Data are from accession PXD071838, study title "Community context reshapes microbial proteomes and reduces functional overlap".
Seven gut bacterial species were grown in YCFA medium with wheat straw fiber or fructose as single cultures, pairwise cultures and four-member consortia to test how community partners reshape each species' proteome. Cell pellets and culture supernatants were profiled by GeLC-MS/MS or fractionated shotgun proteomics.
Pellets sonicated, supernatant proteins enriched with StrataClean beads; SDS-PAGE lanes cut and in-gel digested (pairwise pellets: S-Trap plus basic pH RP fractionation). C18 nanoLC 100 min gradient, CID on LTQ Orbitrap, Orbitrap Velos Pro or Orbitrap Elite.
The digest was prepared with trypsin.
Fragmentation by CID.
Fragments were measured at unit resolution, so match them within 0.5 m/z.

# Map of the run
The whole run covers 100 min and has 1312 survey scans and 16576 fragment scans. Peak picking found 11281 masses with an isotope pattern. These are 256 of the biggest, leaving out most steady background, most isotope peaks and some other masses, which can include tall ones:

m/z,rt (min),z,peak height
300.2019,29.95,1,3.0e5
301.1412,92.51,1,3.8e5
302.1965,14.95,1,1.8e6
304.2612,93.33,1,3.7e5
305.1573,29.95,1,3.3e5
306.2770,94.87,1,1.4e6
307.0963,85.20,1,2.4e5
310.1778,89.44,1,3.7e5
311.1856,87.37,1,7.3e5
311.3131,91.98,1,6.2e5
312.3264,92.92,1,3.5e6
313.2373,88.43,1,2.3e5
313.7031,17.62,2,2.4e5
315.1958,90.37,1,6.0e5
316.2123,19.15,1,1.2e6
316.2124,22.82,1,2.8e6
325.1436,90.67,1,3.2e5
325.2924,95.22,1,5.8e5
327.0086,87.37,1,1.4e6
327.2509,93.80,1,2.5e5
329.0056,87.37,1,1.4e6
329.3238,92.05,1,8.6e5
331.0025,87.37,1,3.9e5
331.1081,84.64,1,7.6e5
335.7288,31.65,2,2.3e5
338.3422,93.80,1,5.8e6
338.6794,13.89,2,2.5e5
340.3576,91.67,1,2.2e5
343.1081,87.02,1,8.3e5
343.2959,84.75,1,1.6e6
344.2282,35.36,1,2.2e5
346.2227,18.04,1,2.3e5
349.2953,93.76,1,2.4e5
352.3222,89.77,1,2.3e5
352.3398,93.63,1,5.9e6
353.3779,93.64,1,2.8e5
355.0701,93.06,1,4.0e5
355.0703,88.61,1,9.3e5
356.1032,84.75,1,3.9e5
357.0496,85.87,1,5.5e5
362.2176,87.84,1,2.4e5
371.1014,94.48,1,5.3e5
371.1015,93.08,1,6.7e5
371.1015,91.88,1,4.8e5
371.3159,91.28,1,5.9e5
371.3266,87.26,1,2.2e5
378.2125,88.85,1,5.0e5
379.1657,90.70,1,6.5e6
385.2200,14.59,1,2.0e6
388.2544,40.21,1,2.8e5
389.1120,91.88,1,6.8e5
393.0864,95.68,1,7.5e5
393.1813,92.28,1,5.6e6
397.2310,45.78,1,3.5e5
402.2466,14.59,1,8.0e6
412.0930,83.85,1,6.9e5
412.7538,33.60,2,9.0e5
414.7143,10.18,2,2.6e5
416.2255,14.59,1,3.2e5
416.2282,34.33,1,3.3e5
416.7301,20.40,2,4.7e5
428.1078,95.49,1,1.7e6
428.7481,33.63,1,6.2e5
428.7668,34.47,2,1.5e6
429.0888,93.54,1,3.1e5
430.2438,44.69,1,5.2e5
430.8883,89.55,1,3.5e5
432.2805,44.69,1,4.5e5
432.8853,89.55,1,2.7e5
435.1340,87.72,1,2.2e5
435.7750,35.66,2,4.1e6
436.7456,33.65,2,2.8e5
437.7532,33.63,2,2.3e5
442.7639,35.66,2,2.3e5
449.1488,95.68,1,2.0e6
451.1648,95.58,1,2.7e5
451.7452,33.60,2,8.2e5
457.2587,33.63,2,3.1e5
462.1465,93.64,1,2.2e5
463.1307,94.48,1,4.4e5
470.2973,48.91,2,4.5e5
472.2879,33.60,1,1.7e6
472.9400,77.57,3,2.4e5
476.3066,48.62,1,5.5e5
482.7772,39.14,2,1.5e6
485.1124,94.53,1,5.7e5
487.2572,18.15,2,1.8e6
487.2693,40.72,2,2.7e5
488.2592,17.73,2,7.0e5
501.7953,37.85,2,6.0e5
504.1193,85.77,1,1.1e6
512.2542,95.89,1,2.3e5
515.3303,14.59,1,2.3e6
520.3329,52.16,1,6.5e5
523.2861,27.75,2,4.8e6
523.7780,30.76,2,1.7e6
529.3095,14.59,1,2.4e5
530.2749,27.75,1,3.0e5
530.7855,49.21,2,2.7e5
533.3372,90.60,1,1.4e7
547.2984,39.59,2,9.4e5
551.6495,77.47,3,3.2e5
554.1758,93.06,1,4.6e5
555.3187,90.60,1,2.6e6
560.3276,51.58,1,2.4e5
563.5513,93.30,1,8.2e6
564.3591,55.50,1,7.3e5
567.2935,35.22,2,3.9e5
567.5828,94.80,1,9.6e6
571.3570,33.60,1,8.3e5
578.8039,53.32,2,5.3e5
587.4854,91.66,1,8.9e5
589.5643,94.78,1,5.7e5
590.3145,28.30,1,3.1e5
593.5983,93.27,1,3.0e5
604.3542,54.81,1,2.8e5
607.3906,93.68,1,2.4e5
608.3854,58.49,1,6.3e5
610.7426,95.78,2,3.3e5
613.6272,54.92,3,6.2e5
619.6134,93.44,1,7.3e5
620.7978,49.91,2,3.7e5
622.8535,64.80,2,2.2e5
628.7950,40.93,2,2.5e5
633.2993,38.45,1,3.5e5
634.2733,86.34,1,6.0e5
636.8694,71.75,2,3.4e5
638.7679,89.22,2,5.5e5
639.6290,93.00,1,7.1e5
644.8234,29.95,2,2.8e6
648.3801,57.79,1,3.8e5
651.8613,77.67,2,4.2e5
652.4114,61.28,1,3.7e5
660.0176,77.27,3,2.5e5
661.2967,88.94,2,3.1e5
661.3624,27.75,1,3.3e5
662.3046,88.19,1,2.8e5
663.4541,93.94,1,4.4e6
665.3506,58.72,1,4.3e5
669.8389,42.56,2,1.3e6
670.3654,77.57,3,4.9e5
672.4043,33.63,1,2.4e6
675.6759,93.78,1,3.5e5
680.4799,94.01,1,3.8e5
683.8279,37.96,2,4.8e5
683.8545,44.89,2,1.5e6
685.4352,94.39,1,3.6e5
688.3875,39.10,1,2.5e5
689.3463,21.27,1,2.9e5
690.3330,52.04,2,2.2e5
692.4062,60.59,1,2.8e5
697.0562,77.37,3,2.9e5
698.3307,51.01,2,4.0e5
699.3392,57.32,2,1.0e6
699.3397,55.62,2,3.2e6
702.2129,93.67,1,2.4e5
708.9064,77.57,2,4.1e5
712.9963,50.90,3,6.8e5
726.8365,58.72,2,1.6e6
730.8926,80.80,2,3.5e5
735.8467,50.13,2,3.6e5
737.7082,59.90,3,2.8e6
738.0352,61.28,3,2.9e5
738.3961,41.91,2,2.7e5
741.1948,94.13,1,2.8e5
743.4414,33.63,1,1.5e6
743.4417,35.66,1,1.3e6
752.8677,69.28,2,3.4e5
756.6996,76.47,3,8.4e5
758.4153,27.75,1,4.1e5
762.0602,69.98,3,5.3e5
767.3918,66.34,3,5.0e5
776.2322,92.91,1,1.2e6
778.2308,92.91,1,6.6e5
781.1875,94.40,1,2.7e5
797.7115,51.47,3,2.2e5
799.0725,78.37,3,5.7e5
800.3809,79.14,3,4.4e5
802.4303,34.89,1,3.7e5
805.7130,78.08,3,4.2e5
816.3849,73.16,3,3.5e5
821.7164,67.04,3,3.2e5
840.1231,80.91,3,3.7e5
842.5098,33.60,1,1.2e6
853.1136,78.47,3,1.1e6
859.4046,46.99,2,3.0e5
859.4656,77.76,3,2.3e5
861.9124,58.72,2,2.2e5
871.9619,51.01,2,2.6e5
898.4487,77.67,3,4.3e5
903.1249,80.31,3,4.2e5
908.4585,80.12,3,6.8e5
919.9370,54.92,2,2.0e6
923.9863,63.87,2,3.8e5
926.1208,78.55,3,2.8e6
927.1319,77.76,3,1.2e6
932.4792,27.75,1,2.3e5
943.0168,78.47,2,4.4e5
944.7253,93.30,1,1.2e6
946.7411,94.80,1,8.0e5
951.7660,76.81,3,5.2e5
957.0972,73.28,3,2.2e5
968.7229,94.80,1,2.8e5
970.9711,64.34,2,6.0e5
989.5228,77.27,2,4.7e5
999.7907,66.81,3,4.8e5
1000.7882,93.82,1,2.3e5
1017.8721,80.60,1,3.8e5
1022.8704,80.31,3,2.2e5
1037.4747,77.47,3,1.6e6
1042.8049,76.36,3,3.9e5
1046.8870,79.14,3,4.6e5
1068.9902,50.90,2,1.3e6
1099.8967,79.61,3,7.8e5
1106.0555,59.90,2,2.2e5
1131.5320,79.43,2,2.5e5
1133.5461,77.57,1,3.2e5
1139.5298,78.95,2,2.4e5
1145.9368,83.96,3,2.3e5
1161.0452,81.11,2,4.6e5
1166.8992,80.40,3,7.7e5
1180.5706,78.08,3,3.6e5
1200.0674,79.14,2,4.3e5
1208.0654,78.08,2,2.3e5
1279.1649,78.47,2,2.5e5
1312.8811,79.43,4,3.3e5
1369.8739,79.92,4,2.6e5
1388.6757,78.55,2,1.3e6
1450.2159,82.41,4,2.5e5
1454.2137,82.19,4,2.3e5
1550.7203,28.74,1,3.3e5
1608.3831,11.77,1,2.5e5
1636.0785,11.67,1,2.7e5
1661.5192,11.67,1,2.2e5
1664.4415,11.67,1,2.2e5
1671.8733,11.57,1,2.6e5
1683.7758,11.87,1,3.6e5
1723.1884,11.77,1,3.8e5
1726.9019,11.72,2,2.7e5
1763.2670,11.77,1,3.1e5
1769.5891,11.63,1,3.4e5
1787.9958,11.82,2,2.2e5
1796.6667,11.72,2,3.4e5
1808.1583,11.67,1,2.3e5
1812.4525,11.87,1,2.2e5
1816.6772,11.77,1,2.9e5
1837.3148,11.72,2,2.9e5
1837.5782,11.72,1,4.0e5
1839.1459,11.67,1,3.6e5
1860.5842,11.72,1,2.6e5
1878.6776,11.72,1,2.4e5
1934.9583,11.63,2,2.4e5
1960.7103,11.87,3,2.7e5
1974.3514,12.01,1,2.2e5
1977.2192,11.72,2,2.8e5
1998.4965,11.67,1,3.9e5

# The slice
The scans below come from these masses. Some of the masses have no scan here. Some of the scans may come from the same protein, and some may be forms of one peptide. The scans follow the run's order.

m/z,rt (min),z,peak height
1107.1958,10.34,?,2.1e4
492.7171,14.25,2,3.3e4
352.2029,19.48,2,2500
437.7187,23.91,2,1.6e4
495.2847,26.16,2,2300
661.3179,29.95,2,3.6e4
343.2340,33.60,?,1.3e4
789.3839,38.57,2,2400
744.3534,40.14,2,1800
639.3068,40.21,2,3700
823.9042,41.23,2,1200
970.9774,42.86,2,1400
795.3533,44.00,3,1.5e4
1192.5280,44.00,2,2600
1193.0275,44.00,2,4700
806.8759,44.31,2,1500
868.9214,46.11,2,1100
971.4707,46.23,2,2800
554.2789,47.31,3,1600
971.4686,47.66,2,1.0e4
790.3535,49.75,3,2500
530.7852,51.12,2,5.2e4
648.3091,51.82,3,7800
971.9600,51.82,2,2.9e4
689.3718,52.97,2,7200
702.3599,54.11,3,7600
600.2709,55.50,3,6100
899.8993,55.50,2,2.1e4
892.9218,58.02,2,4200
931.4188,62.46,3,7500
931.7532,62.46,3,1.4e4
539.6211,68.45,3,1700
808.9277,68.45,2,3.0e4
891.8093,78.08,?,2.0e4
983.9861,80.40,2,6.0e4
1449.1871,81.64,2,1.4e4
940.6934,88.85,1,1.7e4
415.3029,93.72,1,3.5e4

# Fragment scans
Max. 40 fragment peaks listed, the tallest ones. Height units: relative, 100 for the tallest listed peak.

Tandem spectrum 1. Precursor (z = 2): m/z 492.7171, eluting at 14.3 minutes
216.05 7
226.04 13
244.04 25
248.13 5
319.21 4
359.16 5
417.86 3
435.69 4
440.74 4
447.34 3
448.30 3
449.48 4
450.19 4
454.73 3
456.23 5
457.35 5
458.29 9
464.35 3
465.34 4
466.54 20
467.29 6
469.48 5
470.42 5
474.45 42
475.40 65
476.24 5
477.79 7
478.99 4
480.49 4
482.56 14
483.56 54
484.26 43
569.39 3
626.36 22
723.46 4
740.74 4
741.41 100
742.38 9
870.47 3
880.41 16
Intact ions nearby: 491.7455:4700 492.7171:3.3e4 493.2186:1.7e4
Labelled peaks:
  319.21 y3
  569.39 y5
  626.36 y6
  741.41 y7
  870.47 y8
  435.69 y8^2
  244.04 b2
  359.16 b3
  464.35 y4-H2O
  465.34 y4-NH3
  723.46 y7-H2O
  226.04 b2-H2O
  216.05 a2
  483.56 precursor-H2O^2
  742.38 y7 iso1
Best match: NEDGSYTAK
Probability: 99%
Protein: LPXTG-motif cell wall anchor domain-containing protein (SAMN02745229_01515, A0A1M5YIK5, Butyrivibrio fibrisolvens)

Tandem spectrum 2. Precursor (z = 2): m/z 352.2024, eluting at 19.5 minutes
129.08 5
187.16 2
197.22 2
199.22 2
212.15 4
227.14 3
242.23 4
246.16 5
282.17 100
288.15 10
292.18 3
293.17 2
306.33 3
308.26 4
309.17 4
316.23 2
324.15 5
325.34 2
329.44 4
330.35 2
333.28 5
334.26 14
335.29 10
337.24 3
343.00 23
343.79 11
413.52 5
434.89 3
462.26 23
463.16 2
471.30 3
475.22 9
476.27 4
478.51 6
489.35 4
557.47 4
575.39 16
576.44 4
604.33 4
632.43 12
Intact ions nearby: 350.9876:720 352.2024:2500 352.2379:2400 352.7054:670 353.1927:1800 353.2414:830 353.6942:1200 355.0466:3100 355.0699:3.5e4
Labelled peaks:
  246.16 y2
  462.26 y4
  575.39 y5
  288.15 y5^2
  632.43 y6
  129.08 b2
  242.23 b3
  343.00 precursor-H2O^2
  463.16 y4 iso1
  576.44 y5 iso1
Best match: AGLSEVK
Probability: 98%
Protein: Elongation factor Tu (tuf, A0AA37MG42, Xylanibacter ruminicola)

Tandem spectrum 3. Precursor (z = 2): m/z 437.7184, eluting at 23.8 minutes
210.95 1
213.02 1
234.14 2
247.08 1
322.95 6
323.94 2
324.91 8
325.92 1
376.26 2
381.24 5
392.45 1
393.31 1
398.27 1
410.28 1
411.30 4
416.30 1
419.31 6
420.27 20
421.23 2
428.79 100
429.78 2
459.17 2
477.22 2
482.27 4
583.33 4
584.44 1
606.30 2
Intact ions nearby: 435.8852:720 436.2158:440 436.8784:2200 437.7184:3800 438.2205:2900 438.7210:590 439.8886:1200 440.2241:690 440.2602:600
Labelled peaks:
  234.14 y2
  381.24 y3
  482.27 y4
  583.33 y5
  477.22 b4-NH3
  428.79 precursor-H2O^2
  584.44 y5 iso1
Best match: QYTTFSK
Probability: 75%
Also possible: something unlisted (25%)
Protein: LPXTG-motif cell wall anchor domain-containing protein (SAMN02745229_01515, A0A1M5YIK5, Butyrivibrio fibrisolvens), if the peptide is right

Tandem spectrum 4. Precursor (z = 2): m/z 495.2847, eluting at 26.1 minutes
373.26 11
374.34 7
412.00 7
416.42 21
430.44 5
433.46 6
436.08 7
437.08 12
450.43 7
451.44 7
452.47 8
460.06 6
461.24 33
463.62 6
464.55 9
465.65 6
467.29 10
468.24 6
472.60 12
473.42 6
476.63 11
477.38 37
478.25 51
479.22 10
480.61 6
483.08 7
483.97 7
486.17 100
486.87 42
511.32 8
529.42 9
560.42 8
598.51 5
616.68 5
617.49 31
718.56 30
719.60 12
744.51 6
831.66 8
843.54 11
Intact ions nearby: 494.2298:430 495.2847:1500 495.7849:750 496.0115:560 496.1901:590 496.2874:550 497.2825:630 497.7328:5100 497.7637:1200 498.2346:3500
Labelled peaks:
  374.34 y3
  461.24 y4
  560.42 y5
  617.49 y6
  718.56 y7
  831.66 y8
  416.42 y8^2
  373.26 b4
  430.44 b5
  529.42 b6
  744.51 b8
  843.54 b9
  511.32 b6-H2O
  598.51 b7-H2O
  486.17 precursor-H2O^2
  719.60 y7 iso1
Best match: GTLTGVSQVK
Probability: 99%
Protein: Arabinoxylan arabinofuranohydrolase (SAMN02745229_01657, A0A1M5YP39, Butyrivibrio fibrisolvens)

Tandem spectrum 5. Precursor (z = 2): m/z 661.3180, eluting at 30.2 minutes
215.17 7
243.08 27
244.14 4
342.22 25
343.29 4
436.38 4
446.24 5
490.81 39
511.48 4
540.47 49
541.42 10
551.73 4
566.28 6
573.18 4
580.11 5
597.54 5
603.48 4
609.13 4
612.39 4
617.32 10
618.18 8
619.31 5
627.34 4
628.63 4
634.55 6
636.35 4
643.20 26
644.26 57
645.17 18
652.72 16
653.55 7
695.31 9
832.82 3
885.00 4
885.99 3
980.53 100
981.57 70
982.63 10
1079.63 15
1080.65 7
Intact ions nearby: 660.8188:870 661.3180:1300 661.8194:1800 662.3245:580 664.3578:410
Labelled peaks:
  566.28 y5
  695.31 y6
  980.53 y9
  490.81 y9^2
  1079.63 y10
  243.08 b2
  342.22 b3
  627.34 b6
  215.17 a2
  540.47 b5 or y10^2
  981.57 y9 iso1
  1080.65 y10 iso1
Best match: IEVPTSEANM[+15.9949]SK
Probability: 90%
Protein: Putative cell wall binding repeat-containing protein (SAMN02745229_04032, A0A1M6G673, Butyrivibrio fibrisolvens)

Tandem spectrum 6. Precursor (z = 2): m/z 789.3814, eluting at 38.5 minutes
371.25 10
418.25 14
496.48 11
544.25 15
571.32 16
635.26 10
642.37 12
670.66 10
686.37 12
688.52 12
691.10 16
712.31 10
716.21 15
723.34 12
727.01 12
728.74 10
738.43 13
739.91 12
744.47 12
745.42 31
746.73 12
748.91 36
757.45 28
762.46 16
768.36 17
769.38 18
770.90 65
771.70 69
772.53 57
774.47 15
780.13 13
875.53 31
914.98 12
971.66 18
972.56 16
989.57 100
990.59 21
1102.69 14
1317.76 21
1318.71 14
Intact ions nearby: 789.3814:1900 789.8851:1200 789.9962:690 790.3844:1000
Labelled peaks:
  418.25 y3
  774.47 y6
  875.53 y7
  989.57 y8
  1102.69 y9
  1317.76 y11
  716.21 y12^2
  757.45 y6-NH3
  571.32 b5-H2O
  686.37 b6-NH3
  990.59 y8 iso1
  1318.71 y11 iso1
Best match: M[+15.9949]INTLNTQDLNER
Probability: 99%
Protein: Leucyl aminopeptidase (Aminopeptidase T) (SAMN02745229_00281, A0A1M5QEV9, Butyrivibrio fibrisolvens)

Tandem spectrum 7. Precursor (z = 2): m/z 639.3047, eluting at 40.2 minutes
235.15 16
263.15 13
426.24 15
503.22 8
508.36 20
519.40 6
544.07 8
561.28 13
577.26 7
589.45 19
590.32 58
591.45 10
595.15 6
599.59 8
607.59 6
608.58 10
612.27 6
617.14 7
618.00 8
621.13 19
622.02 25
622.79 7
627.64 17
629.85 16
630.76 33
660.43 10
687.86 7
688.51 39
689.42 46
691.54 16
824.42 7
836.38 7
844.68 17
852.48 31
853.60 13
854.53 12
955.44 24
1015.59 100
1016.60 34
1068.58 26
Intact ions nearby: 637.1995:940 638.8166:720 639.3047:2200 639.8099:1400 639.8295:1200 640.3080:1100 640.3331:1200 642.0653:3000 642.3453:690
Labelled peaks:
  503.22 y5
  590.32 y6
  689.42 y7
  852.48 y8
  1015.59 y9
  508.36 y9^2
  263.15 b2
  426.24 b3
  589.45 b4
  688.51 b5
  235.15 a2
  561.28 a4
  660.43 a5
  630.76 precursor-H2O^2
  591.45 y6 iso1
  853.60 y8 iso1
  1016.60 y9 iso1
Best match: YVYYVSPDGSK
Probability: 99%
Protein: Putative cell wall binding repeat-containing protein (SAMN02745229_04032, A0A1M6G673, Butyrivibrio fibrisolvens)

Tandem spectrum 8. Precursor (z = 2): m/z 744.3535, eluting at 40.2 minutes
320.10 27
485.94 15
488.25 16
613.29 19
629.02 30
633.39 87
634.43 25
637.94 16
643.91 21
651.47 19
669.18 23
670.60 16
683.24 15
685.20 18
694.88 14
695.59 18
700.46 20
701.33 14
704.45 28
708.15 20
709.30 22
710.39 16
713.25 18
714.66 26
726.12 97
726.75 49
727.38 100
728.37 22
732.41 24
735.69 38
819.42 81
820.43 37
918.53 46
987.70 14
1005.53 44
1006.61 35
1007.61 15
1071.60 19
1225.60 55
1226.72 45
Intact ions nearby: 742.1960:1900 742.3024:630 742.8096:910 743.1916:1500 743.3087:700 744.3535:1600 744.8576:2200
Labelled peaks:
  633.39 y6
  704.45 y7
  819.42 y8
  918.53 y9
  1005.53 y10
  1225.60 y12
  613.29 y12^2
  694.88 y13^2
  320.10 b3
  651.47 b6-H2O
  735.69 precursor-H2O^2
  634.43 y6 iso1
  820.43 y8 iso1
  1006.61 y10 iso1
  1226.72 y12 iso1
Best match: VYGYSVDAN[+0.9840]GNVTK
Probability: 70%
Also possible: VYGYSVDANGN[+0.9840]VTK (20%)
The doubt is over which residue is modified.
Protein: LPXTG-motif cell wall anchor domain-containing protein (SAMN02745229_01515, A0A1M5YIK5, Butyrivibrio fibrisolvens)

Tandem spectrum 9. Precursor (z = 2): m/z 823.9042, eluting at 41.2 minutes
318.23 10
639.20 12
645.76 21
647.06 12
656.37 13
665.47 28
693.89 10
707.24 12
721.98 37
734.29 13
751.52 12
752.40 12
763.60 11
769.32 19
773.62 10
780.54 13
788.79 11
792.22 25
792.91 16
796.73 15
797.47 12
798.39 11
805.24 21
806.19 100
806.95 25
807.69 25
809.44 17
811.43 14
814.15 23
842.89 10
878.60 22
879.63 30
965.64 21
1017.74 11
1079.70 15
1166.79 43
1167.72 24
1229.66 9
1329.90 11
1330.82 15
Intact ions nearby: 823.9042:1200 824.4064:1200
Labelled peaks:
  734.29 y7
  878.60 y9
  965.64 y10
  1079.70 y11
  1166.79 y12
  1329.90 y13
  721.98 y14^2
  318.23 b3
  769.32 b7
  1229.66 b12
  1330.82 b13
  751.52 b7-H2O
  809.44 b8-NH3
  665.47 b6-NH3 or y13^2
  1167.72 y12 iso1
Best match: GFIYSNSGSTNTTGLK
Probability: 99%
Protein: Putative cell wall binding repeat-containing protein (SAMN02745229_04032, A0A1M6G673, Butyrivibrio fibrisolvens)

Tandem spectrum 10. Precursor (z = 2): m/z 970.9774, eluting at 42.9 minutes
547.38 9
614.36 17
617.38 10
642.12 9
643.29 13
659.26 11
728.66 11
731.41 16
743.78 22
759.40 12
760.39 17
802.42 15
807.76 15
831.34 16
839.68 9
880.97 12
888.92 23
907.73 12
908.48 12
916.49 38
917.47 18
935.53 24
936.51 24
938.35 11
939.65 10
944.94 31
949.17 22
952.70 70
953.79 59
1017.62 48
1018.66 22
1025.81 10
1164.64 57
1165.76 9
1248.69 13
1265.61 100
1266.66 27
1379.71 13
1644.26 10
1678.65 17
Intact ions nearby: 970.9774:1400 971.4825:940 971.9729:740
Labelled peaks:
  617.38 y6
  731.41 y7
  802.42 y8
  916.49 y9
  1017.62 y10
  1164.64 y11
  1265.61 y12
  1248.69 y12-NH3
  659.26 b6-NH3
  759.40 b7-H2O
  760.39 b7-NH3
  917.47 y9 iso1
  1018.66 y10 iso1
  1165.76 y11 iso1
  1266.66 y12 iso1
Best match: YNNGNLTFTNANGTNVVK
Probability: 90%
Protein: LPXTG-motif cell wall anchor domain-containing protein (SAMN02745229_01515, A0A1M5YIK5, Butyrivibrio fibrisolvens)

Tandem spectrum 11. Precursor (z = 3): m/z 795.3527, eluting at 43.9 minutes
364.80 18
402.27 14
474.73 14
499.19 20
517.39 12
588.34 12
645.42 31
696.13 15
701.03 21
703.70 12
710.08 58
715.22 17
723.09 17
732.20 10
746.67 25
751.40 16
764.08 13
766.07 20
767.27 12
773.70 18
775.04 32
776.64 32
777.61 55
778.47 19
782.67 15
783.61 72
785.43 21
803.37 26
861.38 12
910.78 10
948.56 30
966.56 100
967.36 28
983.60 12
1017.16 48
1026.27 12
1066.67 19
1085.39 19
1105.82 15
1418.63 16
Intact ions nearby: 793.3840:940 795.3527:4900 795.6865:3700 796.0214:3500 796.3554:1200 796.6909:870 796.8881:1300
Labelled peaks:
  402.27 y3
  588.34 y5
  645.42 y6
  803.37 y8
  966.56 y9
  696.13 y12^2
  775.04 y14^2
  1026.27 y19^2
  1418.63 b13
  710.08 b13^2
  1105.82 b21^2
  785.43 y8-H2O
  948.56 y9-H2O
  766.07 y14-H2O^2
  1017.16 y19-H2O^2
  1066.67 y20-H2O^2
  701.03 b13-H2O^2
  782.67 b14-H2O^2
  861.38 b16-H2O^2
  967.36 y9 iso1
Best match: YAVTTDANTGM[+15.9949]NYYGTGGENLR
Probability: 90%
Protein: LPXTG-motif cell wall anchor domain-containing protein (SAMN02745229_01515, A0A1M5YIK5, Butyrivibrio fibrisolvens)

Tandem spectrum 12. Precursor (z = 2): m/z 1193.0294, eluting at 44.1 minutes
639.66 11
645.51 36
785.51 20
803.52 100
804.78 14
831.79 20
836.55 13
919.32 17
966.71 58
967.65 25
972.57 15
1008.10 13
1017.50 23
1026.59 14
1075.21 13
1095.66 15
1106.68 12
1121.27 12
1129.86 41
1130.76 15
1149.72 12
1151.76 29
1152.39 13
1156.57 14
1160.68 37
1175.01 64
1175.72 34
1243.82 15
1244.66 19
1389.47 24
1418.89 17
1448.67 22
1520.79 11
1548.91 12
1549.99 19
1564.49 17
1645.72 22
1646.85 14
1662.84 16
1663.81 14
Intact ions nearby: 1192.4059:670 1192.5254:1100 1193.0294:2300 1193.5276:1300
Labelled peaks:
  645.51 y6
  803.52 y8
  966.71 y9
  1129.86 y10
  1243.82 y11
  1548.91 y14
  1662.84 y15
  836.55 b8
  1418.89 b13
  785.51 y8-H2O
  967.65 y9 iso1
  1130.76 y10 iso1
  1663.81 y15 iso1
Best match: YAVTTDANTGM[+15.9949]NYYGTGGENLR picked at isotope +1
Probability: 85%
Also possible: YAVTTDANTGM[+15.9949]N[+0.9840]YYGTGGENLR (5%)
Either deamidation, or the instrument picked a heavier isotope.
Protein: LPXTG-motif cell wall anchor domain-containing protein (SAMN02745229_01515, A0A1M5YIK5, Butyrivibrio fibrisolvens)

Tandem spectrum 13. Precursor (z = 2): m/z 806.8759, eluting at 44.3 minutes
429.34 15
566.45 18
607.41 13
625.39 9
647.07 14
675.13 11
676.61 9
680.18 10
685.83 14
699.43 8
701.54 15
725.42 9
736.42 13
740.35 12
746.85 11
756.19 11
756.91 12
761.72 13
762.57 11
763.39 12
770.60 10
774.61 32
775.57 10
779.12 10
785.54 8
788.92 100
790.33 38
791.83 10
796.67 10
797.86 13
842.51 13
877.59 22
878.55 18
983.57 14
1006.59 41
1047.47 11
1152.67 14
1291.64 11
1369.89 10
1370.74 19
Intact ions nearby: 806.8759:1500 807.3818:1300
Labelled peaks:
  429.34 y4
  877.59 y8
  1006.59 y9
  1370.74 y12
  685.83 y12^2
  607.41 b5
  736.42 b6
  797.86 precursor-H2O^2
Best match: LESNYEN[+0.9840]SFVNPAK
Probability: 50%
Also possible: LESNYENSFVN[+0.9840]PAK (15%); something unlisted (35%)
The doubt is over which residue is modified.
Protein: Leucyl aminopeptidase (Aminopeptidase T) (SAMN02745229_00281, A0A1M5QEV9, Butyrivibrio fibrisolvens), if the peptide is right

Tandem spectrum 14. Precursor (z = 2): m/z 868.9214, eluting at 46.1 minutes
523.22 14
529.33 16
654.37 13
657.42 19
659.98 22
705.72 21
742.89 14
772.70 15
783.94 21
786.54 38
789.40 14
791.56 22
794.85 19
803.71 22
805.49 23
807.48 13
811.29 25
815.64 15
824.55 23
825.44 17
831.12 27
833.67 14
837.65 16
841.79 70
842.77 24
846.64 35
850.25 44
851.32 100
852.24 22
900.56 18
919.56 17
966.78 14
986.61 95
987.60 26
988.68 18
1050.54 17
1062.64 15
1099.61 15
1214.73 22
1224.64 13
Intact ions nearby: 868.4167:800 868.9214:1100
Labelled peaks:
  529.33 y4
  657.42 y5
  986.61 y8
  1099.61 y9
  1214.73 y10
  987.60 y8 iso1
Best match: YNDEDLSQNQQLLR picked at isotope +1
Probability: 98%
Protein: Alpha-mannosidase (PRMUPPPA20_27060, A0AA37I3R4, Xylanibacter ruminicola)

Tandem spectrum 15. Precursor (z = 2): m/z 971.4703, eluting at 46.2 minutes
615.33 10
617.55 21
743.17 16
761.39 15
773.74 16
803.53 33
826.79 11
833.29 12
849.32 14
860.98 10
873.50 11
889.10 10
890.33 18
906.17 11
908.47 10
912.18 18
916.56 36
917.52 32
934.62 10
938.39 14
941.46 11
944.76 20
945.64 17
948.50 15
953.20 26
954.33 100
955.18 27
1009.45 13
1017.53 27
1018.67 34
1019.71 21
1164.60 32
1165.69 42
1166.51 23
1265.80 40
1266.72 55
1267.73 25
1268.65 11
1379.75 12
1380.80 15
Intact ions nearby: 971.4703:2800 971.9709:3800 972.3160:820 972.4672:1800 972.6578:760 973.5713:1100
Labelled peaks:
  617.55 y6
  803.53 y8
  917.52 y9
  1018.67 y10
  1165.69 y11
  1266.72 y12
  1379.75 y13
  833.29 y16^2
  1019.71 y10 iso1
  1166.51 y11 iso1
  1267.73 y12 iso1
Best match: YNNGNLTFTNAN[+0.9840]GTNVVK
Probability: 75%
Also possible: YNN[+0.9840]GNLTFTNANGTNVVK (5%); something unlisted (20%)
The doubt is over which residue is modified.
Protein: LPXTG-motif cell wall anchor domain-containing protein (SAMN02745229_01515, A0A1M5YIK5, Butyrivibrio fibrisolvens)

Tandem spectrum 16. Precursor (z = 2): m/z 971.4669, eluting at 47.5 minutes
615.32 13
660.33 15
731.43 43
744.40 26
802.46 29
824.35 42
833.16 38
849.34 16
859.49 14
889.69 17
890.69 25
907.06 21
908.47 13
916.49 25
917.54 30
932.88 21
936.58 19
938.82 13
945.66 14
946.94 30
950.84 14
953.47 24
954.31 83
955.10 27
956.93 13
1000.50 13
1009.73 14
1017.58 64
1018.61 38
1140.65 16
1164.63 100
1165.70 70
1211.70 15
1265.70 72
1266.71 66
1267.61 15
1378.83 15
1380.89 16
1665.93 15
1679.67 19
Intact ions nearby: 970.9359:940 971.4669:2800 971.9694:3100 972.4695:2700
Compared with scan 10, this peptide measures about 0.98 Da heavier. The peaks in common include that scan's y7, y8, y9, y10, y11 and y12.
Labelled peaks:
  731.43 y7
  802.46 y8
  916.49 y9
  1017.58 y10
  1164.63 y11
  1265.70 y12
  1378.83 y13
  833.16 y16^2
  1140.65 b10
  1211.70 b11
  1000.50 y10-NH3
  660.33 b6-NH3
  908.47 b8-NH3
  1679.67 b16-NH3
  1018.61 y10 iso1
  1165.70 y11 iso1
  1266.71 y12 iso1
Best match: YNN[+0.9840]GNLTFTNANGTNVVK
Probability: 85%
Also possible: YNNGN[+0.9840]LTFTNANGTNVVK (10%)
The doubt is over which residue is modified.
Protein: LPXTG-motif cell wall anchor domain-containing protein (SAMN02745229_01515, A0A1M5YIK5, Butyrivibrio fibrisolvens)

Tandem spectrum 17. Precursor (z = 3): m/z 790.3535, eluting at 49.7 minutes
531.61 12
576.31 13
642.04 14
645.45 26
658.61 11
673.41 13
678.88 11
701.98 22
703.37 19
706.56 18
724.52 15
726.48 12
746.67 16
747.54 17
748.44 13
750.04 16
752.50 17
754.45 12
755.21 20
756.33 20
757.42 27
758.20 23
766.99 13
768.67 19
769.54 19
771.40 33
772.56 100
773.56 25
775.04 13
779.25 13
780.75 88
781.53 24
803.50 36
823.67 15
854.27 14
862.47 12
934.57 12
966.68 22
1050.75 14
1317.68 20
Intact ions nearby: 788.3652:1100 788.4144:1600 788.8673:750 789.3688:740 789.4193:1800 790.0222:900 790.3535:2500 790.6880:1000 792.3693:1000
Labelled peaks:
  531.61 y4
  645.45 y6
  746.67 y7
  803.50 y8
  966.68 y9
  766.99 y14^2
  701.98 b13^2
  862.47 b16^2
Best match: YAVTTDANTGMNYYGTGGENLR picked at isotope +1
Probability: 80%
Also possible: something unlisted (20%)
Protein: LPXTG-motif cell wall anchor domain-containing protein (SAMN02745229_01515, A0A1M5YIK5, Butyrivibrio fibrisolvens), if the peptide is right

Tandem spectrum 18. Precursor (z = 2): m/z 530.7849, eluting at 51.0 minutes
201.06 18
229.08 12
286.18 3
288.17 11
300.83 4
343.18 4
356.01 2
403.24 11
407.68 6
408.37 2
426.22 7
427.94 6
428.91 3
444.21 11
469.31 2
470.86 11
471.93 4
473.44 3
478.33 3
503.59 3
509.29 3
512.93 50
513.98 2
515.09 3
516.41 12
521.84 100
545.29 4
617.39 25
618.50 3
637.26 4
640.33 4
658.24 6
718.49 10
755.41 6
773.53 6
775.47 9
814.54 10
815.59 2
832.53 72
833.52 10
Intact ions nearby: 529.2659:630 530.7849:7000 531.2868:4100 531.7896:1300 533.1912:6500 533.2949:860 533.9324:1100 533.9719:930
Labelled peaks:
  288.17 y2
  403.24 y3
  516.41 y4
  617.39 y5
  718.49 y6
  775.47 y7
  832.53 y8
  473.44 y9^2
  229.08 b2
  286.18 b3
  343.18 b4
  444.21 b5
  545.29 b6
  658.24 b7
  773.53 b8
  814.54 y8-H2O
  426.22 b5-H2O
  640.33 b7-H2O
  755.41 b8-H2O
  201.06 a2
  521.84 precursor-H2O^2
  618.50 y5 iso1
  833.52 y8 iso1
Best match: DLGGTTIDLR
Probability: 99%
Protein: LPXTG-motif cell wall anchor domain-containing protein (SAMN02745229_01515, A0A1M5YIK5, Butyrivibrio fibrisolvens)

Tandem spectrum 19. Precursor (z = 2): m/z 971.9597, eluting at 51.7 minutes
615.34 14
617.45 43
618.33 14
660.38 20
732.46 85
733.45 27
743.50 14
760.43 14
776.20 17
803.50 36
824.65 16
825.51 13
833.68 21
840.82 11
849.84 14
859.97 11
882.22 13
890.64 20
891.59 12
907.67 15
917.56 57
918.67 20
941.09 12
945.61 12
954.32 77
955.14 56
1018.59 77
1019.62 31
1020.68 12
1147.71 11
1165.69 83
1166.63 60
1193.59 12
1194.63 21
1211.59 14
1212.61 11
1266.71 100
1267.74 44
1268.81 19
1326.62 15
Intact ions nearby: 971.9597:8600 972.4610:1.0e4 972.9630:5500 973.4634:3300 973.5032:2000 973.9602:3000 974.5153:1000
Labelled peaks:
  617.45 y6
  732.46 y7
  803.50 y8
  917.56 y9
  1018.59 y10
  1165.69 y11
  1266.71 y12
  776.20 y15^2
  833.68 y16^2
  890.64 y17^2
  1211.59 b11
  1326.62 b12
  824.65 y16-H2O^2
  660.38 b6-NH3
  760.43 b7-H2O
  1193.59 b11-H2O
  1194.63 b11-NH3
  618.33 y6 iso1
  733.45 y7 iso1
  918.67 y9 iso1
  1019.62 y10 iso1
  1166.63 y11 iso1
  1212.61 b11 iso1
  1267.74 y12 iso1
Best match: YNN[+0.9840]GNLTFTNAN[+0.9840]GTNVVK
Probability: 70%
Also possible: YNNGN[+0.9840]LTFTNAN[+0.9840]GTNVVK (15%); YN[+0.9840]NGNLTFTNAN[+0.9840]GTNVVK (5%)
The doubt is over which residue is modified.
Protein: LPXTG-motif cell wall anchor domain-containing protein (SAMN02745229_01515, A0A1M5YIK5, Butyrivibrio fibrisolvens)

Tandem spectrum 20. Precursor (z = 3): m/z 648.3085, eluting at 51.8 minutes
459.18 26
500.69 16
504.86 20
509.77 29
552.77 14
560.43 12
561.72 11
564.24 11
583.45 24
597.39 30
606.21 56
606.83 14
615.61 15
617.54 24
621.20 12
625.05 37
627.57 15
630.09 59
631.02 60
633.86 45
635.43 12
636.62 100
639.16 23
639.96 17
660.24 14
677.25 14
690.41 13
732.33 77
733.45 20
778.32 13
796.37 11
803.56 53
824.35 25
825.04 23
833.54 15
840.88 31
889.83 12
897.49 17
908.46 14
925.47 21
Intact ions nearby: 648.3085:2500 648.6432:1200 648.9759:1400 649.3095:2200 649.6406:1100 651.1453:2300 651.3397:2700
Labelled peaks:
  560.43 y5
  617.54 y6
  732.33 y7
  803.56 y8
  509.77 y10^2
  583.45 y11^2
  633.86 y12^2
  690.41 y13^2
  833.54 y16^2
  564.24 b5
  677.25 b6
  778.32 b7
  925.47 b8
  606.21 b11^2
  908.46 b8-NH3
  597.39 b11-H2O^2
  459.18 y4 or y9^2
  733.45 y7 iso1
Best match: YNN[+0.9840]GNLTFTNAN[+0.9840]GTNVVK
Probability: 80%
Also possible: YNNGN[+0.9840]LTFTNAN[+0.9840]GTNVVK (10%); YN[+0.9840]NGNLTFTNAN[+0.9840]GTNVVK (5%)
The doubt is over which residue is modified.
Protein: LPXTG-motif cell wall anchor domain-containing protein (SAMN02745229_01515, A0A1M5YIK5, Butyrivibrio fibrisolvens)

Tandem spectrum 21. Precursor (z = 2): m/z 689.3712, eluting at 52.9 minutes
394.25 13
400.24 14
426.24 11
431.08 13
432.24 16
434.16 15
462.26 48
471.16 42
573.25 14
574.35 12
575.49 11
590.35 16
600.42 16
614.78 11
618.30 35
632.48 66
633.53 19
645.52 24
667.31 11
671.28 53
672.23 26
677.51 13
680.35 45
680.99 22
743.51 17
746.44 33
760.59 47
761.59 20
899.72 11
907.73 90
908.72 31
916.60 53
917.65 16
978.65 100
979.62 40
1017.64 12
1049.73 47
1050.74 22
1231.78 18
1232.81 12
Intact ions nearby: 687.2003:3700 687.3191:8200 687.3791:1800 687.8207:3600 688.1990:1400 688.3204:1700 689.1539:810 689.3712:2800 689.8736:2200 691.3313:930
Labelled peaks:
  462.26 y4
  632.48 y6
  760.59 y7
  907.73 y8
  978.65 y9
  1049.73 y10
  400.24 b5
  471.16 b6
  618.30 b7
  746.44 b8
  916.60 b10
  1017.64 b11
  1231.78 b13
  743.51 y7-NH3
  600.42 b7-H2O
  590.35 a7
  680.35 precursor-H2O^2
  633.53 y6 iso1
  761.59 y7 iso1
  908.72 y8 iso1
  917.65 b10 iso1
  979.62 y9 iso1
  1050.74 y10 iso1
  1232.81 b13 iso1
Best match: AGEAAAFQGITLTK
Probability: 99%
Protein: Arabinoxylan arabinofuranohydrolase (SAMN02745229_01657, A0A1M5YP39, Butyrivibrio fibrisolvens)

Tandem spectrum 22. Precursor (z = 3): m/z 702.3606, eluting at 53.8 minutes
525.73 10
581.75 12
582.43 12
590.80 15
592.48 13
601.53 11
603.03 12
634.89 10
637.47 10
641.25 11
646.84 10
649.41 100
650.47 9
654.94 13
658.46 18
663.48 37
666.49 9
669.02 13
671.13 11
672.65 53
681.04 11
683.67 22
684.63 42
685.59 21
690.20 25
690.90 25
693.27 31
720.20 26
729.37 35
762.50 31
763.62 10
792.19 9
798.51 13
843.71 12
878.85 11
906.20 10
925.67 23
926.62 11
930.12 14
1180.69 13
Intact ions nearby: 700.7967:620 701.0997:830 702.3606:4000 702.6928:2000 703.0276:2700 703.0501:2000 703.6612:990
Labelled peaks:
  592.48 y6
  649.41 y7
  762.50 y8
  925.67 y9
  690.20 y14^2
  798.51 b7
  1180.69 b11
  590.80 b11^2
  672.65 b12^2
  729.37 b13^2
  843.71 b16^2
  663.48 b12-H2O^2
  720.20 b13-H2O^2
  650.47 y7 iso1
  763.62 y8 iso1
  926.62 y9 iso1
Best match: SINFHQAPATIYLGN[+0.9840]GATTK
Probability: 80%
Also possible: something unlisted (20%)
Protein: LPXTG-motif cell wall anchor domain-containing protein (SAMN02745229_01515, A0A1M5YIK5, Butyrivibrio fibrisolvens), if the peptide is right

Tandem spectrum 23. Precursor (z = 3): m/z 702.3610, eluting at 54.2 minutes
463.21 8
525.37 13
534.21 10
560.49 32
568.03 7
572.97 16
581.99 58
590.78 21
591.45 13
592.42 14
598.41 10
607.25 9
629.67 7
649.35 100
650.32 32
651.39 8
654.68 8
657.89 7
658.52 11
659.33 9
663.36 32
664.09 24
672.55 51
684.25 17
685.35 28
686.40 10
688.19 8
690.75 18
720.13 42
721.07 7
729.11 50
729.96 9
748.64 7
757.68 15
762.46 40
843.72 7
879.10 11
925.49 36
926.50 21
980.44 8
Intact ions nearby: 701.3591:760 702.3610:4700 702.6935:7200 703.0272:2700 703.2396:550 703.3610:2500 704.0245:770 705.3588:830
Labelled peaks:
  592.42 y6
  649.35 y7
  762.46 y8
  925.49 y9
  463.21 y9^2
  654.68 y13^2
  534.21 b10^2
  590.78 b11^2
  672.55 b12^2
  729.11 b13^2
  757.68 b14^2
  843.72 b16^2
  879.10 b17^2
  525.37 b10-H2O^2
  581.99 b11-H2O^2
  663.36 b12-H2O^2
  720.13 b13-H2O^2
  748.64 b14-H2O^2
  650.32 y7 iso1
  926.50 y9 iso1
Best match: SINFHQAPATIYLGN[+0.9840]GATTK
Probability: 80%
Also possible: something unlisted (20%)
Protein: LPXTG-motif cell wall anchor domain-containing protein (SAMN02745229_01515, A0A1M5YIK5, Butyrivibrio fibrisolvens), if the peptide is right

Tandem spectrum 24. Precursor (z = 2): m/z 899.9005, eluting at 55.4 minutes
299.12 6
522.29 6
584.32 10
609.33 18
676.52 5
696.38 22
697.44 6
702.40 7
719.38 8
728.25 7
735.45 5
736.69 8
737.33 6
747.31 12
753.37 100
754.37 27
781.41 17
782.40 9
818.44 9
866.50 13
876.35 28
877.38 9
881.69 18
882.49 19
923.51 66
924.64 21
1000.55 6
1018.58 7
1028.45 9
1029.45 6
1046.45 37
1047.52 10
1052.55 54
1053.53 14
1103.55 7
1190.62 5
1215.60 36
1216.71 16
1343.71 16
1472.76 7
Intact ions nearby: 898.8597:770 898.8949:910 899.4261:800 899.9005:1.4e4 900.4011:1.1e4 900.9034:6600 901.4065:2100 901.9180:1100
Labelled peaks:
  522.29 y4
  609.33 y5
  696.38 y6
  753.37 y7
  866.50 y8
  923.51 y9
  1052.55 y10
  1215.60 y11
  1343.71 y12
  1472.76 y13
  737.33 y13^2
  818.44 y14^2
  584.32 b4
  747.31 b5
  876.35 b6
  1046.45 b8
  1103.55 b9
  1190.62 b10
  735.45 y7-H2O
  1028.45 b8-H2O
  299.12 a2
  719.38 a5
  1018.58 a8
  697.44 y6 iso1
  754.37 y7 iso1
  877.38 b6 iso1
  924.64 y9 iso1
  1047.52 b8 iso1
  1053.53 y10 iso1
  1216.71 y11 iso1
Best match: YYEQYEGLGSSFEAR
Probability: 99%
Protein: LPXTG-motif cell wall anchor domain-containing protein (SAMN02745229_01515, A0A1M5YIK5, Butyrivibrio fibrisolvens)

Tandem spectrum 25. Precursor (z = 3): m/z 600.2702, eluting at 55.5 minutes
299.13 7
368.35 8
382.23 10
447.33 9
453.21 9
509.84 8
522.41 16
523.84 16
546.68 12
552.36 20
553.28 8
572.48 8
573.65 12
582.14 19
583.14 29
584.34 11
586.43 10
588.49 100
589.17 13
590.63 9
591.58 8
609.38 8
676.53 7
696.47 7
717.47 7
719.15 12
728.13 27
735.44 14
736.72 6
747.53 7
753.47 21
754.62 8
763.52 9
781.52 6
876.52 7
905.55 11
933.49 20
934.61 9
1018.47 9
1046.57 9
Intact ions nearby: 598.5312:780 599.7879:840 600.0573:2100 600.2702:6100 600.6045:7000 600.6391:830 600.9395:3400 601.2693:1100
Same neutral mass as scan 24, at another charge and at about the same time. The peaks in common include scan 24's b5, b6, b8, y4, y5, y6 and y7.
Labelled peaks:
  522.41 y4
  609.38 y5
  696.47 y6
  753.47 y7
  747.53 b5
  876.52 b6
  933.49 b7
  1046.57 b8
  523.84 b8^2
  552.36 b9^2
  735.44 y7-H2O
  368.35 y7-H2O^2
  728.13 y13-H2O^2
  299.13 a2
  754.62 y7 iso1
  934.61 b7 iso1
Best match: YYEQYEGLGSSFEAR
Probability: 99%
Protein: LPXTG-motif cell wall anchor domain-containing protein (SAMN02745229_01515, A0A1M5YIK5, Butyrivibrio fibrisolvens)

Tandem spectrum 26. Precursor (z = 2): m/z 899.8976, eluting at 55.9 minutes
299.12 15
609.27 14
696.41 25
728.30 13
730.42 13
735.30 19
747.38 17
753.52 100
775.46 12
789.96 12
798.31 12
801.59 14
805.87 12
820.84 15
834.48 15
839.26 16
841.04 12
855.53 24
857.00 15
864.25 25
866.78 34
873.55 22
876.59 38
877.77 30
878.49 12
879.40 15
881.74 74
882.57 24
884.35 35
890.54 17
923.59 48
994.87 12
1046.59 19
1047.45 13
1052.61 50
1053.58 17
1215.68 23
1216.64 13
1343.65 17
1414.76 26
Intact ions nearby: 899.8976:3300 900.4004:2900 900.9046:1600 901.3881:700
The same precursor as scan 24 and at about the same time. Shared peaks include that scan's y5, y6, y7, y8, y9, y10, y11 and y12.
Labelled peaks:
  609.27 y5
  696.41 y6
  753.52 y7
  866.78 y8
  923.59 y9
  1052.61 y10
  1215.68 y11
  1343.65 y12
  747.38 b5
  876.59 b6
  1046.59 b8
  730.42 b5-NH3
  299.12 a2
  1047.45 b8 iso1
  1053.58 y10 iso1
  1216.64 y11 iso1
Best match: YYEQYEGLGSSFEAR
Probability: 99%
Protein: LPXTG-motif cell wall anchor domain-containing protein (SAMN02745229_01515, A0A1M5YIK5, Butyrivibrio fibrisolvens)

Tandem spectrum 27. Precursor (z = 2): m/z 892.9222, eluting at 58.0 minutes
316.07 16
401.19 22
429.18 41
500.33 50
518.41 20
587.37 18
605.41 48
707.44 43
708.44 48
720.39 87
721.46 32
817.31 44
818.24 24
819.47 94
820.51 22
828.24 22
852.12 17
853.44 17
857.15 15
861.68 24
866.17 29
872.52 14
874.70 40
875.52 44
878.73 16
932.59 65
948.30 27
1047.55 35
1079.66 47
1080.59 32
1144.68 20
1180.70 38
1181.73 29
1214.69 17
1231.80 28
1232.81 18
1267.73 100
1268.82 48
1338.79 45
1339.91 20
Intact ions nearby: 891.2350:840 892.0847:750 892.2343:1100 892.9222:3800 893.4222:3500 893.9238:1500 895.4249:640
Labelled peaks:
  720.39 y7
  819.47 y8
  932.59 y9
  1079.66 y10
  1180.70 y11
  1267.73 y12
  1338.79 y13
  853.44 b8
  316.07 b3-H2O
  500.33 b5-H2O
  518.41 y5 or b5
  587.37 b6-H2O or y6-H2O
  605.41 y6 or b6
  721.46 y7 iso1
  820.51 y8 iso1
  1080.59 y10 iso1
  1181.73 y11 iso1
  1268.82 y12 iso1
  1339.91 y13 iso1
Best match: EM[+15.9949]GLASTFIVDSGAENK
Probability: 99%
Protein: Leucyl aminopeptidase (Aminopeptidase T) (SAMN02745229_00281, A0A1M5QEV9, Butyrivibrio fibrisolvens)

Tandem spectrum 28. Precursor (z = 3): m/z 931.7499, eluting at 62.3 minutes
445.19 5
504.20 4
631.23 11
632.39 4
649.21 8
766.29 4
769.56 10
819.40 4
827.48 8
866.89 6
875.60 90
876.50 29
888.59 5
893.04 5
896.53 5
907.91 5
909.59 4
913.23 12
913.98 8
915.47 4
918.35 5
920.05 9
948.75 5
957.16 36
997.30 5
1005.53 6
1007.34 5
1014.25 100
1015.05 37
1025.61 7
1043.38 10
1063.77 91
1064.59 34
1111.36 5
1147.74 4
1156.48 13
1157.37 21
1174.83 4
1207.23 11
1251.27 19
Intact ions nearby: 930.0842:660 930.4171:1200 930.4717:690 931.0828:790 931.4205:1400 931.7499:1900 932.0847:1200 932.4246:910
Labelled peaks:
  504.20 y4
  769.56 y15^2
  827.48 y16^2
  875.60 y17^2
  957.16 y18^2
  1014.25 y19^2
  1063.77 y20^2
  1157.37 y21^2
  1251.27 y23^2
  766.29 b6
  1043.38 b8
  866.89 y17-H2O^2
  1005.53 y19-H2O^2
  649.21 b5-H2O
Best match: EYSTWVNYPDGAN[+0.9840]IGAFSSNDKDNK
Probability: 30%
Also possible: EYSTWVNYPDGANIGAFSSNDKDNK picked at isotope +1 (25%); EYSTWVNYPDGANIGAFSSN[+0.9840]DKDNK (10%); EYSTWVN[+0.9840]YPDGANIGAFSSNDKDNK (10%); something unlisted (25%)
Protein: LPXTG-motif cell wall anchor domain-containing protein (SAMN02745229_01515, A0A1M5YIK5, Butyrivibrio fibrisolvens), if the peptide is right

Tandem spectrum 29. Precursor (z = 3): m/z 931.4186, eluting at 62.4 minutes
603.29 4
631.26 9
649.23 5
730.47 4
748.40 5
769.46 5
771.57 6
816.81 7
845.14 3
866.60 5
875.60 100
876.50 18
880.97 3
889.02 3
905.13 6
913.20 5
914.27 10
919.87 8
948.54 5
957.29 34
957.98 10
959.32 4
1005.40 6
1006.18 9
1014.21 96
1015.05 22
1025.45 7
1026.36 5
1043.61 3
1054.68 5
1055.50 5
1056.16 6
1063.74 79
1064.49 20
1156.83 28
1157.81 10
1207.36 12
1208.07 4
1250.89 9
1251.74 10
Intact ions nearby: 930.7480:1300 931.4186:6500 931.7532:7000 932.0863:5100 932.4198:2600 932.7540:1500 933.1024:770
Labelled peaks:
  769.46 y15^2
  875.60 y17^2
  957.29 y18^2
  1014.21 y19^2
  1063.74 y20^2
  1156.83 y21^2
  1207.36 y22^2
  1250.89 y23^2
  1043.61 b8
  649.23 b5-H2O
  748.40 b6-H2O
  1025.45 b8-H2O
Best match: EYSTWVNYPDGANIGAFSSNDKDNK
Probability: 90%
Protein: LPXTG-motif cell wall anchor domain-containing protein (SAMN02745229_01515, A0A1M5YIK5, Butyrivibrio fibrisolvens)

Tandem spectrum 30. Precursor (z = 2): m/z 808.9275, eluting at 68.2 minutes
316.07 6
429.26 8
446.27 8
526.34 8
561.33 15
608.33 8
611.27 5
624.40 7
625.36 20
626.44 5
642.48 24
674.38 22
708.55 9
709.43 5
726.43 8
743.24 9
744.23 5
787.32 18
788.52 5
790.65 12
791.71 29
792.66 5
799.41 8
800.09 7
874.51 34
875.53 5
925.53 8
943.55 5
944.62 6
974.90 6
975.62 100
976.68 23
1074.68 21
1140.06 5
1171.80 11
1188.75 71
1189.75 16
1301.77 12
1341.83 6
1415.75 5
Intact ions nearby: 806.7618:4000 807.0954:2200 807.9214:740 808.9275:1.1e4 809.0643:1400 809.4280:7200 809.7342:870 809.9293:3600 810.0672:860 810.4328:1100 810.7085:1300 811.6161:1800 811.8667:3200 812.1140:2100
Labelled peaks:
  446.27 y4
  561.33 y5
  674.38 y6
  787.32 y7
  874.51 y8
  975.62 y9
  1074.68 y10
  1188.75 y11
  1301.77 y12
  1415.75 y13
  708.55 y13^2
  316.07 b3
  429.26 b4
  943.55 b9
  1341.83 b13
  526.34 b5-NH3
  624.40 b6-H2O
  625.36 b6-NH3
  726.43 b7-NH3
  925.53 b9-H2O
  642.48 b6 or y12-H2O^2
  1171.80 b11 or y11-NH3
  800.09 precursor-H2O^2
  626.44 b6-NH3 iso1
  875.53 y8 iso1
  976.68 y9 iso1
  1189.75 y11 iso1
Best match: NSNINVTSIIDGIEK
Probability: 99%
Protein: LPXTG-motif cell wall anchor domain-containing protein (SAMN02745229_01515, A0A1M5YIK5, Butyrivibrio fibrisolvens)

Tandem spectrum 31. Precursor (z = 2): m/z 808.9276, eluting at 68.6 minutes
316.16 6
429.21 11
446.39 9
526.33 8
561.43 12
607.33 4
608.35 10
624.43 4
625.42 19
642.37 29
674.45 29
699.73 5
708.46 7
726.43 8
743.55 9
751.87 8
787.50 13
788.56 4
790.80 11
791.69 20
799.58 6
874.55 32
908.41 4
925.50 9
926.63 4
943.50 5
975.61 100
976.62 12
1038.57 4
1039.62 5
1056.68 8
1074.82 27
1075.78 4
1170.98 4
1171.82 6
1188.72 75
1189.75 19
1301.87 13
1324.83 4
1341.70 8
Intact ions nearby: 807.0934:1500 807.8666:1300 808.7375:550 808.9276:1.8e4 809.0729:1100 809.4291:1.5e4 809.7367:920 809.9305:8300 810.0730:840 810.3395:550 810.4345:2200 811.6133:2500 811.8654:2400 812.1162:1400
The same precursor as scan 30 and at about the same time. Recurring here: scan 30's y6, y7, y8, y9, y10, y11, y12 and y13^2.
Labelled peaks:
  446.39 y4
  561.43 y5
  674.45 y6
  787.50 y7
  874.55 y8
  975.61 y9
  1074.82 y10
  1188.72 y11
  1301.87 y12
  708.46 y13^2
  751.87 y14^2
  316.16 b3
  429.21 b4
  642.37 b6
  943.50 b9
  1341.70 b13
  526.33 b5-NH3
  624.43 b6-H2O
  625.42 b6-NH3
  726.43 b7-NH3
  925.50 b9-H2O
  1038.57 b10-H2O
  1039.62 b10-NH3
  1324.83 b13-NH3
  788.56 y7 iso1
  976.62 y9 iso1
  1075.78 y10 iso1
  1189.75 y11 iso1
Best match: NSNINVTSIIDGIEK
Probability: 99%
Protein: LPXTG-motif cell wall anchor domain-containing protein (SAMN02745229_01515, A0A1M5YIK5, Butyrivibrio fibrisolvens)

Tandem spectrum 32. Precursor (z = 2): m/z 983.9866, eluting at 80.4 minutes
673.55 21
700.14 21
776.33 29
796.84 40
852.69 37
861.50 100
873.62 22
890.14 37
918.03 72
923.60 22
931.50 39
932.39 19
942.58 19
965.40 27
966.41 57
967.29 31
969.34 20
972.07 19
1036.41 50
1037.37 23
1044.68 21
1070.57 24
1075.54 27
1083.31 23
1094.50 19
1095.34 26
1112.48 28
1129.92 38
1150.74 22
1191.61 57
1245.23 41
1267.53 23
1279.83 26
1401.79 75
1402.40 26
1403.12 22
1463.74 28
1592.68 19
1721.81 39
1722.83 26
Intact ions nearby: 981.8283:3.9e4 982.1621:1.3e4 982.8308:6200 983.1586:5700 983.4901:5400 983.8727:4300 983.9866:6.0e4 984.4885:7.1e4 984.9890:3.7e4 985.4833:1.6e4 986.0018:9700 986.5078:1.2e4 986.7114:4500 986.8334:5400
Labelled peaks:
  931.50 y8
  1044.68 y9
  1191.61 y10
  776.33 b7
  923.60 b8
  1036.41 b9
  1150.74 b10
  1279.83 b11
  1463.74 b13
  1592.68 b14
  1721.81 b15
  932.39 y8 iso1
  1037.37 b9 iso1
  1722.83 b15 iso1
Best match: FVLEGTEFLNEALEELN
Probability: 99%
Protein: Leucyl aminopeptidase (Aminopeptidase T) (SAMN02745229_00281, A0A1M5QEV9, Butyrivibrio fibrisolvens)

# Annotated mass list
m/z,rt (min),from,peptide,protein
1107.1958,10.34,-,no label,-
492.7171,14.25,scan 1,NEDGSYTAK,LPXTG-motif cell wall anchor domain-containing protein (A0A1M5YIK5)
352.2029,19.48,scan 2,AGLSEVK,tuf
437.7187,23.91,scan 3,QYTTFSK (uncertain),"LPXTG-motif cell wall anchor domain-containing protein (A0A1M5YIK5), if the peptide is right"
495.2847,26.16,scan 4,GTLTGVSQVK,Arabinoxylan arabinofuranohydrolase (A0A1M5YP39)
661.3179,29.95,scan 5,IEVPTSEANM[+15.9949]SK,Putative cell wall binding repeat-containing protein (A0A1M6G673)
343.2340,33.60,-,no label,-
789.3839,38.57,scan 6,M[+15.9949]INTLNTQDLNER,Leucyl aminopeptidase (Aminopeptidase T) (A0A1M5QEV9)
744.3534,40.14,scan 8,VYGYSVDAN[+0.9840]GNVTK (site uncertain),LPXTG-motif cell wall anchor domain-containing protein (A0A1M5YIK5)
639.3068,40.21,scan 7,YVYYVSPDGSK,Putative cell wall binding repeat-containing protein (A0A1M6G673)
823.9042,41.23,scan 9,GFIYSNSGSTNTTGLK,Putative cell wall binding repeat-containing protein (A0A1M6G673)
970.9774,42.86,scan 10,YNNGNLTFTNANGTNVVK,LPXTG-motif cell wall anchor domain-containing protein (A0A1M5YIK5)
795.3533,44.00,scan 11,YAVTTDANTGM[+15.9949]NYYGTGGENLR,LPXTG-motif cell wall anchor domain-containing protein (A0A1M5YIK5)
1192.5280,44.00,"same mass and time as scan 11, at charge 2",YAVTTDANTGM[+15.9949]NYYGTGGENLR,LPXTG-motif cell wall anchor domain-containing protein (A0A1M5YIK5)
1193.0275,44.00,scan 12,YAVTTDANTGM[+15.9949]NYYGTGGENLR picked at isotope +1,LPXTG-motif cell wall anchor domain-containing protein (A0A1M5YIK5)
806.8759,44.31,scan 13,LESNYEN[+0.9840]SFVNPAK (uncertain),"Leucyl aminopeptidase (Aminopeptidase T) (A0A1M5QEV9), if the peptide is right"
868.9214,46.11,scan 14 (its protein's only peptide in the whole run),YNDEDLSQNQQLLR picked at isotope +1,Alpha-mannosidase (A0AA37I3R4) (rests on one peptide)
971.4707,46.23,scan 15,YNNGNLTFTNAN[+0.9840]GTNVVK (site uncertain),LPXTG-motif cell wall anchor domain-containing protein (A0A1M5YIK5)
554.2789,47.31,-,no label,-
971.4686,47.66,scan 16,YNN[+0.9840]GNLTFTNANGTNVVK (site uncertain),LPXTG-motif cell wall anchor domain-containing protein (A0A1M5YIK5)
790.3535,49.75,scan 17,YAVTTDANTGMNYYGTGGENLR picked at isotope +1 (uncertain),"LPXTG-motif cell wall anchor domain-containing protein (A0A1M5YIK5), if the peptide is right"
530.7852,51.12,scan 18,DLGGTTIDLR,LPXTG-motif cell wall anchor domain-containing protein (A0A1M5YIK5)
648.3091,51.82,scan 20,YNN[+0.9840]GNLTFTNAN[+0.9840]GTNVVK (site uncertain),LPXTG-motif cell wall anchor domain-containing protein (A0A1M5YIK5)
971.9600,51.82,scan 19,YNN[+0.9840]GNLTFTNAN[+0.9840]GTNVVK (site uncertain),LPXTG-motif cell wall anchor domain-containing protein (A0A1M5YIK5)
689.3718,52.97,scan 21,AGEAAAFQGITLTK,Arabinoxylan arabinofuranohydrolase (A0A1M5YP39)
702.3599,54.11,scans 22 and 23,SINFHQAPATIYLGN[+0.9840]GATTK (uncertain),"LPXTG-motif cell wall anchor domain-containing protein (A0A1M5YIK5), if the peptide is right"
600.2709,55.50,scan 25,YYEQYEGLGSSFEAR,LPXTG-motif cell wall anchor domain-containing protein (A0A1M5YIK5)
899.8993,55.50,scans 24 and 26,YYEQYEGLGSSFEAR,LPXTG-motif cell wall anchor domain-containing protein (A0A1M5YIK5)
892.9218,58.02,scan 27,EM[+15.9949]GLASTFIVDSGAENK,Leucyl aminopeptidase (Aminopeptidase T) (A0A1M5QEV9)
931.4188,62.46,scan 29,EYSTWVNYPDGANIGAFSSNDKDNK,LPXTG-motif cell wall anchor domain-containing protein (A0A1M5YIK5)
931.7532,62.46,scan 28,EYSTWVNYPDGAN[+0.9840]IGAFSSNDKDNK (only a guess),"LPXTG-motif cell wall anchor domain-containing protein (A0A1M5YIK5), if the peptide is right"
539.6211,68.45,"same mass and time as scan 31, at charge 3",NSNINVTSIIDGIEK,LPXTG-motif cell wall anchor domain-containing protein (A0A1M5YIK5)
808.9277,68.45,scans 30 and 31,NSNINVTSIIDGIEK,LPXTG-motif cell wall anchor domain-containing protein (A0A1M5YIK5)
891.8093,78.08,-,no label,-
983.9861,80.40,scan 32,FVLEGTEFLNEALEELN,Leucyl aminopeptidase (Aminopeptidase T) (A0A1M5QEV9)
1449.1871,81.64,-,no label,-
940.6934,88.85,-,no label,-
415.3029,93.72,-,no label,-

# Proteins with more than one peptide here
- Scans 1, 8, 10, 11, 12, 15, 16, 18, 19, 20, 24, 25, 26, 29, 30 and 31: 8 peptides of LPXTG-motif cell wall anchor domain-containing protein (SAMN02745229_01515, A0A1M5YIK5, Butyrivibrio fibrisolvens). These scans cover residues 680-727, 730-739, 1009-1030, 1154-1162, 1213-1237 and 1337-1350 of its 1612 residues. Scans 3, 17, 22, 23 and 28 may belong here too.
- Scans 4 and 21: 2 peptides of Arabinoxylan arabinofuranohydrolase (SAMN02745229_01657, A0A1M5YP39, Butyrivibrio fibrisolvens). These scans cover residues 35-48 and 366-375 of its 807 residues.
- Scans 5, 7 and 9: 3 peptides of Putative cell wall binding repeat-containing protein (SAMN02745229_04032, A0A1M6G673, Butyrivibrio fibrisolvens). These scans cover residues 247-262, 1423-1433 and 1837-1848 of its 2089 residues.
- Scans 6, 27 and 32: 3 peptides of Leucyl aminopeptidase (Aminopeptidase T) (SAMN02745229_00281, A0A1M5QEV9, Butyrivibrio fibrisolvens). These scans cover residues 1-13, 267-283 and 650-666 of its 666 residues. Scan 13 may belong here too.